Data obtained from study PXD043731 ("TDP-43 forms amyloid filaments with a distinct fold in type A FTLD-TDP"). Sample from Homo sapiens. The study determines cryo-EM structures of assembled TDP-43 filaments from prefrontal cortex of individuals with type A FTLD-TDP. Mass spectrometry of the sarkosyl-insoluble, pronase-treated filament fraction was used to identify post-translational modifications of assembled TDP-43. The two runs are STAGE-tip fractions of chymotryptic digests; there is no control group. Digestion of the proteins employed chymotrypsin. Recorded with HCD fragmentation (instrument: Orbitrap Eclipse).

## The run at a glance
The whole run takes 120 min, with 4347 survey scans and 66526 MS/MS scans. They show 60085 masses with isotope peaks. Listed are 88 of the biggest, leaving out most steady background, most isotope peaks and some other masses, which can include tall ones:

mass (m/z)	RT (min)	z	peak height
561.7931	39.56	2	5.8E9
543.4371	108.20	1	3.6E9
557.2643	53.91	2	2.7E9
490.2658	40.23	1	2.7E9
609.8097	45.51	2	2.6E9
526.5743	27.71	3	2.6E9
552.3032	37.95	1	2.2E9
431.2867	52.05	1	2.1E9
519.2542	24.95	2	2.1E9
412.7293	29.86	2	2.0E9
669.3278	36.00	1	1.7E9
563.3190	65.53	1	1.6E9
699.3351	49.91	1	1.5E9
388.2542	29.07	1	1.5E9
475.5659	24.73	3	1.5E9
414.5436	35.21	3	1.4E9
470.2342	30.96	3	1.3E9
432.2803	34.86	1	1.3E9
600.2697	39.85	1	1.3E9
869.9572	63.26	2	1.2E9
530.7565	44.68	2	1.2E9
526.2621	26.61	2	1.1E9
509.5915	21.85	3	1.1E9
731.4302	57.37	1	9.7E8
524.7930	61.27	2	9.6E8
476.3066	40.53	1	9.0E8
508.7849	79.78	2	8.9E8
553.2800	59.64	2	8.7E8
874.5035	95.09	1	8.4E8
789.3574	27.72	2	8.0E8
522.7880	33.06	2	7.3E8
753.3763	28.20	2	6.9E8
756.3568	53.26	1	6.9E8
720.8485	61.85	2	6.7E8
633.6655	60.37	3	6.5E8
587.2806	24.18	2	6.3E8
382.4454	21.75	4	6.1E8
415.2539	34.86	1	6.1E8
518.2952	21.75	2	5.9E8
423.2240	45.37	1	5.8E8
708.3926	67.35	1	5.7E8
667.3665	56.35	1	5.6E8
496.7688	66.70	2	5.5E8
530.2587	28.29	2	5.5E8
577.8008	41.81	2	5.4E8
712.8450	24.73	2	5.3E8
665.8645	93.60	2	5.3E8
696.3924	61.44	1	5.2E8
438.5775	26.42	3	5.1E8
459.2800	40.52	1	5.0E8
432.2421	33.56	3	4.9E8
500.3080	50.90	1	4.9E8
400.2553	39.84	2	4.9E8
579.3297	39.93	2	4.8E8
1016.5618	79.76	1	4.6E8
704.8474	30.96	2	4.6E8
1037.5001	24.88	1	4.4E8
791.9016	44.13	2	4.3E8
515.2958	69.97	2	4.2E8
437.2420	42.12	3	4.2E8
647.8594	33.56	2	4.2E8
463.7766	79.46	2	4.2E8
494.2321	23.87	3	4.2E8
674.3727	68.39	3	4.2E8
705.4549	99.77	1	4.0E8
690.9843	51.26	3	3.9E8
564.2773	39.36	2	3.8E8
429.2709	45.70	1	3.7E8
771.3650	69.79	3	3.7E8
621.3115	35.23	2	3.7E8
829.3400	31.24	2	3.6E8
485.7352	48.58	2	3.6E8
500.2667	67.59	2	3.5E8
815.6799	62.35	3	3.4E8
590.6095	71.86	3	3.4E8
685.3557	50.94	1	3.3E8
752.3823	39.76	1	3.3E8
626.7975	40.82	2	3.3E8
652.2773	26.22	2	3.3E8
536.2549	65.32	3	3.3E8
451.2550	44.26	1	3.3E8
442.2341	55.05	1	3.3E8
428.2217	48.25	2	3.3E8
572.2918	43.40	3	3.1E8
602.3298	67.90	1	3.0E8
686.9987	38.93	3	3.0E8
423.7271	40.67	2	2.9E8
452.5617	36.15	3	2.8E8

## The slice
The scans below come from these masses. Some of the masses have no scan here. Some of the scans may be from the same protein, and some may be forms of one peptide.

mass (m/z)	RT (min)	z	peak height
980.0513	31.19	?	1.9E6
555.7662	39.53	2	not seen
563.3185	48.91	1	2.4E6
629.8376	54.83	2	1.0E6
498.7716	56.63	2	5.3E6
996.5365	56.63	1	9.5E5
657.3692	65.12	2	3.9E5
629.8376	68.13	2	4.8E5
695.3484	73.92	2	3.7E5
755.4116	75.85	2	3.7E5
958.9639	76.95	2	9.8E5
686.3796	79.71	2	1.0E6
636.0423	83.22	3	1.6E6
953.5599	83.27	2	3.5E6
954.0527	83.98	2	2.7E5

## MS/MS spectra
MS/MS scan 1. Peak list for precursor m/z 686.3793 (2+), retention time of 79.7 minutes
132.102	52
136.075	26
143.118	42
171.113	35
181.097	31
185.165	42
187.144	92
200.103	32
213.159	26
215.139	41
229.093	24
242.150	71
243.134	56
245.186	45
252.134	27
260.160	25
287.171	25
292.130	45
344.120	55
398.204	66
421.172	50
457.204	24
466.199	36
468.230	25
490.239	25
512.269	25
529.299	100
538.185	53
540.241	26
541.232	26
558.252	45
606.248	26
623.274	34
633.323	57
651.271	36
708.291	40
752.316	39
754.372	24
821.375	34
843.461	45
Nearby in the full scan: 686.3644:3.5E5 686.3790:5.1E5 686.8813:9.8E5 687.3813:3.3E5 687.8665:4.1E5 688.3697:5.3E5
Possible sequences: {"LVYQEPIPTAQL": 0.90}
Source protein: Proteasome subunit alpha type-2 (PSMA2, P25787)
Ions assigned:
m/z 132.102: y1
m/z 260.160: y2
m/z 529.299: y5
m/z 213.159: b2
m/z 633.323: b5
m/z 843.461: b7
m/z 242.150: y2-18
m/z 243.134: y2-17
m/z 512.269: y5-17
m/z 185.165: a2
m/z 398.204: internal PTAQ
m/z 421.172: internal YQE
m/z 136.075: immonium Y

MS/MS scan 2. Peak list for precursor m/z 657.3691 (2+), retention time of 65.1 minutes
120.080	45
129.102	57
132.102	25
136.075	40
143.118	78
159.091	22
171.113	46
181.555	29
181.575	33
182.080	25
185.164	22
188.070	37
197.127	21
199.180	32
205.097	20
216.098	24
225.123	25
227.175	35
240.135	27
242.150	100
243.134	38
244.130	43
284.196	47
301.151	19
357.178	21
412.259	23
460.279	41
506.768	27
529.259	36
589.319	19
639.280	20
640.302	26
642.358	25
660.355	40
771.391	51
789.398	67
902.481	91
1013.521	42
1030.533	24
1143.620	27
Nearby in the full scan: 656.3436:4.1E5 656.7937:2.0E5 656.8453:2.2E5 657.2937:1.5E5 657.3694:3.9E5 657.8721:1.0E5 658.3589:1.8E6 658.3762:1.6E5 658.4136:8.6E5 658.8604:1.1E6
Possible sequences: {"AVLQIEAEKAEL": 0.99}
Source protein: NADH dehydrogenase [ubiquinone] 1 beta subcomplex subunit 5, mitochondrial (NDUFB5, O43674)
Ions assigned:
m/z 132.102: y1
m/z 460.279: y4
m/z 589.319: y5
m/z 660.355: y6
m/z 789.398: y7
m/z 902.481: y8
m/z 1030.533: y9
m/z 1143.620: y10
m/z 171.113: b2
m/z 284.196: b3
m/z 412.259: b4
m/z 243.134: y2-18
m/z 771.391: y7-18
m/z 1013.521: y9-17
m/z 506.768: y9-18^2
m/z 143.118: a2
m/z 242.150: internal LQ

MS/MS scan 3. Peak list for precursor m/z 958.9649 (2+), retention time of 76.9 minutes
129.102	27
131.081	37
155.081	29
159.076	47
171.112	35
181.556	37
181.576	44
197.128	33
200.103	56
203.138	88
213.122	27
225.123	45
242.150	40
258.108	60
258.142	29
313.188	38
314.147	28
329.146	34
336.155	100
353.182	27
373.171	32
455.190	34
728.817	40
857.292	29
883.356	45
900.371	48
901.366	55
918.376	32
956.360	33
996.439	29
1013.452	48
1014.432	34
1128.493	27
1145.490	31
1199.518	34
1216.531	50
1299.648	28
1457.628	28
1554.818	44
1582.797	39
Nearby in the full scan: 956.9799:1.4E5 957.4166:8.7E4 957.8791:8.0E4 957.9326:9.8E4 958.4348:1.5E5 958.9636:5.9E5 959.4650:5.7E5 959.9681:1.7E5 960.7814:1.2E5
Possible sequences: {"SAVDTDGNGTINAQELGAAL": 0.90}
Source protein: Calmodulin-like protein 5 (CALML5, Q9NZT1)
Ions assigned:
m/z 203.138: y2
m/z 159.076: b2
m/z 258.142: b3
m/z 373.171: b4
m/z 918.376: b10
m/z 1145.490: b12
m/z 1216.531: b13
m/z 313.188: y4-18
m/z 900.371: b10-18
m/z 1013.452: b11-18
m/z 1014.432: b11-17
m/z 1199.518: b13-17
m/z 131.081: a2
m/z 200.103: internal GAA
m/z 242.150: internal LGA
m/z 314.147: internal NAQ
m/z 329.146: internal AQE
m/z 901.366: b10-18 M+1

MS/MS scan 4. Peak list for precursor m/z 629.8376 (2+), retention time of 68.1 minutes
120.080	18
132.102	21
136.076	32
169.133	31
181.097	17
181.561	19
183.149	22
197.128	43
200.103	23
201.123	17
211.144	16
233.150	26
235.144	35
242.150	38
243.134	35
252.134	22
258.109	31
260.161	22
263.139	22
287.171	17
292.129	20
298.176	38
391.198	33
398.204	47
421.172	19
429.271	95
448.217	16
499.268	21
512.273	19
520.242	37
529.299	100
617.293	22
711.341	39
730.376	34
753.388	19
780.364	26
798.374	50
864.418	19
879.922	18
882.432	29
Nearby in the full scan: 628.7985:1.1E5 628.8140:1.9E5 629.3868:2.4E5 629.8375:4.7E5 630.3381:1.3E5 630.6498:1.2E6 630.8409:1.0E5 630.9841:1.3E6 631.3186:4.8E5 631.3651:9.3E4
Against scan 1, the neutral mass is about 113.08 Da lighter. Shared peaks include that scan's y1, y2 and y5. Shifted by that mass: that scan's b5 to 520.242 (b4 here), b7 to 730.376 (b6 here).
Possible sequences: {"VYQEPIPTAQL": 0.99}
Source protein: Proteasome subunit alpha type-2 (PSMA2, P25787)
Ions assigned:
m/z 132.102: y1
m/z 260.161: y2
m/z 529.299: y5
m/z 263.139: b2
m/z 391.198: b3
m/z 520.242: b4
m/z 617.293: b5
m/z 730.376: b6
m/z 242.150: y2-18
m/z 243.134: y2-17
m/z 512.273: y5-17
m/z 235.144: a2
m/z 398.204: internal PTAQ
m/z 421.172: internal YQE
m/z 136.076: immonium Y

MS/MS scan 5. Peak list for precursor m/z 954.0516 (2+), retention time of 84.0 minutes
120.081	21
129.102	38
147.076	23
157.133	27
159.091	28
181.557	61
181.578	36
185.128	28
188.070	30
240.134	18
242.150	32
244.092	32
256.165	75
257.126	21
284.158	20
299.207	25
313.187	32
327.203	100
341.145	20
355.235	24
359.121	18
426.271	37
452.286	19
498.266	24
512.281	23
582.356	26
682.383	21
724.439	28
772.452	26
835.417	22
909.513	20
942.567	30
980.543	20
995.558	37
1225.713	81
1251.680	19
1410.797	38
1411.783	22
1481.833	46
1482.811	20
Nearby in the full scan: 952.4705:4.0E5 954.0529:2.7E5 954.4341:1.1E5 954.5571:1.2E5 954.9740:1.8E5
Possible sequences: {"ALAAVAGGAPSVGIKAAN(+0.98)GVVL": 0.85}
Source protein: Proteasome subunit alpha type-2 (PSMA2, P25787)
Ions assigned:
m/z 772.452: y8
m/z 942.567: y10
m/z 1225.713: y13
m/z 1410.797: y16
m/z 1481.833: y17
m/z 185.128: b2
m/z 256.165: b3
m/z 327.203: b4
m/z 426.271: b5
m/z 682.383: b9
m/z 157.133: a2
m/z 299.207: a4
m/z 242.150: internal AAV
m/z 244.092: internal AN(+0.98)G
m/z 257.126: internal AGGA
m/z 284.158: internal PSV
m/z 313.187: internal AAVA
m/z 355.235: internal LAAV
m/z 582.356: internal PSVGIK

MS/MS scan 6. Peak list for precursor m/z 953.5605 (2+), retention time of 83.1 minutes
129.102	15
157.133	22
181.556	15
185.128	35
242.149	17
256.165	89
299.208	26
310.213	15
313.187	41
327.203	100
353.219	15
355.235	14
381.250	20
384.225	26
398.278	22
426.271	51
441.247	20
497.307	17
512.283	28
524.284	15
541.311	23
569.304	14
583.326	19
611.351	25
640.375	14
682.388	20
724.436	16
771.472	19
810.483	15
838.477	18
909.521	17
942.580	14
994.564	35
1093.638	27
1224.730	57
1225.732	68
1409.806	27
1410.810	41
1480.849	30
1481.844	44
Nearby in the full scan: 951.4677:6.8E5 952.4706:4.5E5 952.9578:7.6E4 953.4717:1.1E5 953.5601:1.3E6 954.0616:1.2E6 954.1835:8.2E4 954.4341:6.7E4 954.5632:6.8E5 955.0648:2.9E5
Compared with scan 5, this peptide measures about 0.98 Da lighter. Recurring here: that scan's b2, b3, b4, b5 and b9. Moved by the same mass: scan 5's y8 to 771.472, y13 to 1224.730, y16 to 1409.806, y17 to 1480.849.
Possible sequences: {"ALAAVAGGAPSVGIKAANGVVL": 0.90}
Source protein: Proteasome subunit alpha type-2 (PSMA2, P25787)
Ions assigned:
m/z 771.472: y8
m/z 1224.730: y13
m/z 1409.806: y16
m/z 1480.849: y17
m/z 185.128: b2
m/z 256.165: b3
m/z 327.203: b4
m/z 426.271: b5
m/z 497.307: b6
m/z 611.351: b8
m/z 682.388: b9
m/z 838.477: b20^2
m/z 909.521: y21-17^2
m/z 157.133: a2
m/z 299.208: a4
m/z 398.278: a5
m/z 242.149: internal AAV
m/z 313.187: internal AAVA
m/z 355.235: internal LAAV
m/z 1225.732: y13 M+1
m/z 1410.810: y16 M+1
m/z 1481.844: y17 M+1

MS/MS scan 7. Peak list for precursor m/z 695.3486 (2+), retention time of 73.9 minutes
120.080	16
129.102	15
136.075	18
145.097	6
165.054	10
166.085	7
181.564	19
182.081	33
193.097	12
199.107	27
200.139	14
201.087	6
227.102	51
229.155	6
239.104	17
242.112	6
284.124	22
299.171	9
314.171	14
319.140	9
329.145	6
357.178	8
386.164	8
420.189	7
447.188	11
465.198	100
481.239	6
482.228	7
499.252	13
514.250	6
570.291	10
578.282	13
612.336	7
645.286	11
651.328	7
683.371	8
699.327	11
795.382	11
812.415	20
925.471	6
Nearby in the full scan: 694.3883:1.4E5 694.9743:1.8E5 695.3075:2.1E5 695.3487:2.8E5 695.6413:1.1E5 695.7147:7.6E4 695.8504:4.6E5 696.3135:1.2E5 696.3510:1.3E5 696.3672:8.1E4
Possible sequences: {"IGQAELAEIPEGY": 0.99}
Source protein: NADH dehydrogenase [ubiquinone] 1 beta subcomplex subunit 5, mitochondrial (NDUFB5, O43674)
Ions assigned:
m/z 182.081: y1
m/z 239.104: y2
m/z 465.198: y4
m/z 578.282: y5
m/z 299.171: b3
m/z 499.252: b5
m/z 612.336: b6
m/z 683.371: b7
m/z 812.415: b8
m/z 447.188: y4-18
m/z 481.239: b5-18
m/z 482.228: b5-17
m/z 795.382: b8-17
m/z 199.107: internal PE-28
m/z 201.087: internal AE
m/z 227.102: internal PE
m/z 284.124: internal PEG
m/z 314.171: internal AEL
m/z 329.145: internal QAE
m/z 386.164: internal GQAE
m/z 136.075: immonium Y

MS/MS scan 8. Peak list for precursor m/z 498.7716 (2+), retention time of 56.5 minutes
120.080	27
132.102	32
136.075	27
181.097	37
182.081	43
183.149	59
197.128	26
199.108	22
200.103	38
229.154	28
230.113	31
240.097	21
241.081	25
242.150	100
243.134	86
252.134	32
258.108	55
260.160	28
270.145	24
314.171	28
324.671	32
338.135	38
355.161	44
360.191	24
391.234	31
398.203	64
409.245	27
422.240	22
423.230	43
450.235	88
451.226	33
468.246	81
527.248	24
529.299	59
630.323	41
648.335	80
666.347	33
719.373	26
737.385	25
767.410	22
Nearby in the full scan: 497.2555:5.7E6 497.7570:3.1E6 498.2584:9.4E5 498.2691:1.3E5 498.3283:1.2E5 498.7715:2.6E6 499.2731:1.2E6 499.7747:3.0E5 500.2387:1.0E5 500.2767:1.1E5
Compared with scan 4, the neutral mass is about 262.13 Da lighter. Shared peaks include that scan's y1, y2 and y5. Shifted by that mass: scan 4's b4 to 258.108 (b2 here), b5 to 355.161 (b3 here), b6 to 468.246 (b4 here).
Possible sequences: {"QEPIPTAQL": 0.95}
Source protein: Proteasome subunit alpha type-2 (PSMA2, P25787)
Ions assigned:
m/z 132.102: y1
m/z 260.160: y2
m/z 529.299: y5
m/z 258.108: b2
m/z 355.161: b3
m/z 468.246: b4
m/z 666.347: b6
m/z 737.385: b7
m/z 242.150: y2-18
m/z 243.134: y2-17
m/z 314.171: y3-17
m/z 240.097: b2-18
m/z 241.081: b2-17
m/z 338.135: b3-17
m/z 450.235: b4-18
m/z 648.335: b6-18
m/z 719.373: b7-18
m/z 230.113: a2
m/z 181.097: internal PT-18
m/z 199.108: internal PT
m/z 200.103: internal AQ
m/z 252.134: internal PTA-18
m/z 270.145: internal PTA
m/z 398.203: internal PTAQ
m/z 409.245: internal PIPT

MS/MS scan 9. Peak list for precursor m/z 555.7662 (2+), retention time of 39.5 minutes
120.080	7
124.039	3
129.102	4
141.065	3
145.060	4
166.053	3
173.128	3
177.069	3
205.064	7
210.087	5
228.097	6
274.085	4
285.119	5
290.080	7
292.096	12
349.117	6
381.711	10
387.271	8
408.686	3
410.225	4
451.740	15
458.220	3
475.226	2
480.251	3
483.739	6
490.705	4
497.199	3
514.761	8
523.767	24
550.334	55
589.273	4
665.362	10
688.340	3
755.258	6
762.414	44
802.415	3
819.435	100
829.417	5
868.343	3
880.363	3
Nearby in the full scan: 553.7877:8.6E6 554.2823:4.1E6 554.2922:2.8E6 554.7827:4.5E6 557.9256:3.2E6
Possible sequences: {"SGM(+15.99)GPDYRVL": 0.99}
Source protein: Proteasome subunit alpha type-2 (PSMA2, P25787)
Ions assigned:
m/z 387.271: y3
m/z 550.334: y4
m/z 665.362: y5
m/z 762.414: y6
m/z 381.711: y6^2
m/z 819.435: y7
m/z 410.225: y7^2
m/z 483.739: y8^2
m/z 145.060: b2
m/z 292.096: b3
m/z 349.117: b4
m/z 880.363: b8
m/z 802.415: y7-17
m/z 451.740: y8-64^2
m/z 475.226: y8-17^2
m/z 228.097: b3-64
m/z 274.085: b3-18
m/z 285.119: b4-64
m/z 497.199: b6-64
m/z 523.767: prec-64^2
m/z 177.069: internal GM(+15.99)-28
m/z 205.064: internal GM(+15.99)

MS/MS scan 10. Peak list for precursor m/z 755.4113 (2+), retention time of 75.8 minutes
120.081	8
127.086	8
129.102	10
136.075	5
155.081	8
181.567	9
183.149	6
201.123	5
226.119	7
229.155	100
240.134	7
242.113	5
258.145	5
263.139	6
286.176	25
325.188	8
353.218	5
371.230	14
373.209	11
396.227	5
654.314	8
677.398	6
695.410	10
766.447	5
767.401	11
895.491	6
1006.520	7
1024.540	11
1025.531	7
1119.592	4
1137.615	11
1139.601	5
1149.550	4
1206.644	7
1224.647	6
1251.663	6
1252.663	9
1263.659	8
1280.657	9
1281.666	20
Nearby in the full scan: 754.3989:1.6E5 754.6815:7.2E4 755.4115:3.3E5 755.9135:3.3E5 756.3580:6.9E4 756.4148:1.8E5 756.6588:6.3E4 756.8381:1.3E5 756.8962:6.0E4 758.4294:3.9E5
Possible sequences: {"EKLPQVAEEISGPL": 0.99}
Source protein: Flotillin-1 (FLOT1, O75955)
Ions assigned:
m/z 229.155: y2
m/z 286.176: y3
m/z 373.209: y4
m/z 1139.601: y11
m/z 1252.663: y12
m/z 258.145: b2
m/z 371.230: b3
m/z 695.410: b6
m/z 766.447: b7
m/z 895.491: b8
m/z 1024.540: b9
m/z 1137.615: b10
m/z 1224.647: b11
m/z 1281.666: b12
m/z 240.134: b2-18
m/z 353.218: b3-18
m/z 677.398: b6-18
m/z 1006.520: b9-18
m/z 1119.592: b10-18
m/z 1206.644: b11-18
m/z 1263.659: b12-18
m/z 127.086: internal GP-28
m/z 155.081: internal GP
m/z 201.123: internal IS
m/z 226.119: internal PQ
m/z 242.113: internal SGP
m/z 325.188: internal PQV
m/z 396.227: internal PQVA
m/z 654.314: internal PQVAEE

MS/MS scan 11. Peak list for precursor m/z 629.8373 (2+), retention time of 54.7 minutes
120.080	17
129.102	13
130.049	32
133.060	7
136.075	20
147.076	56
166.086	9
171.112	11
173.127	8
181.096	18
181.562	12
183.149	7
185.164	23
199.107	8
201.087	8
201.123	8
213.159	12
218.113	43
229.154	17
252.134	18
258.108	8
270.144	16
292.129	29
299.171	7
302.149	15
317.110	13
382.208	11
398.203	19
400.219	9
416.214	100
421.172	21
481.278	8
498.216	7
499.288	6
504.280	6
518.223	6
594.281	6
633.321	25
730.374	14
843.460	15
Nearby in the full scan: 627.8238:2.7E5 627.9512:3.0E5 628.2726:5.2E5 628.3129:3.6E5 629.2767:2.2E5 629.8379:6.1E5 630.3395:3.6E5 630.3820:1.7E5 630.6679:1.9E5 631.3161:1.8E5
Compared with scan 1, this peptide measures about 113.08 Da lighter. Shared peaks include that scan's b2, b5 and b7. Moved by the same mass: scan 1's y2 to 147.076 (y1 here), y5 to 416.214 (y4 here).
Possible sequences: {"LVYQEPIPTAQ": 0.99}
Source protein: Proteasome subunit alpha type-2 (PSMA2, P25787)
Ions assigned:
m/z 147.076: y1
m/z 218.113: y2
m/z 416.214: y4
m/z 213.159: b2
m/z 504.280: b4
m/z 633.321: b5
m/z 730.374: b6
m/z 843.460: b7
m/z 130.049: y1-17
m/z 201.087: y2-17
m/z 398.203: y4-18
m/z 185.164: a2
m/z 171.112: internal PT-28
m/z 181.096: internal PT-18
m/z 199.107: internal PT
m/z 252.134: internal PTA-18
m/z 258.108: internal QE
m/z 270.144: internal PTA
m/z 292.129: internal YQ
m/z 421.172: internal YQE
m/z 518.223: internal YQEP
m/z 136.075: immonium Y

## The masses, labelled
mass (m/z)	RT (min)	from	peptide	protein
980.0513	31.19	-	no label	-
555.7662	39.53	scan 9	SGM(+15.99)GPDYRVL	PSMA2
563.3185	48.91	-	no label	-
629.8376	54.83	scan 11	LVYQEPIPTAQ	PSMA2
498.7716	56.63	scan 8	QEPIPTAQL	PSMA2
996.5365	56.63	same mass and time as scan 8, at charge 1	QEPIPTAQL	PSMA2
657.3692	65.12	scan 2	AVLQIEAEKAEL	NDUFB5
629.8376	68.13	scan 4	VYQEPIPTAQL	PSMA2
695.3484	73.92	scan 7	IGQAELAEIPEGY	NDUFB5
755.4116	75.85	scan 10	EKLPQVAEEISGPL	FLOT1
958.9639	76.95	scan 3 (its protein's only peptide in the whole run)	SAVDTDGNGTINAQELGAAL	CALML5 (rests on one peptide)
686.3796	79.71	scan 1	LVYQEPIPTAQL	PSMA2
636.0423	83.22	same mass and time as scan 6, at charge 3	ALAAVAGGAPSVGIKAANGVVL	PSMA2
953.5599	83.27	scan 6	ALAAVAGGAPSVGIKAANGVVL	PSMA2
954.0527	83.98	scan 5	ALAAVAGGAPSVGIKAAN(+0.98)GVVL	PSMA2

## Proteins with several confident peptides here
- Scans 1, 4, 5, 6, 8, 9 and 11: 6 peptides of Proteasome subunit alpha type-2 (PSMA2, P25787). These scans cover residues 25-46, 77-86 and 99-110 of its 234 residues.
- Scans 2 and 7: 2 peptides of NADH dehydrogenase [ubiquinone] 1 beta subcomplex subunit 5, mitochondrial (NDUFB5, O43674). These scans cover residues 93-105 and 138-149 of its 189 residues.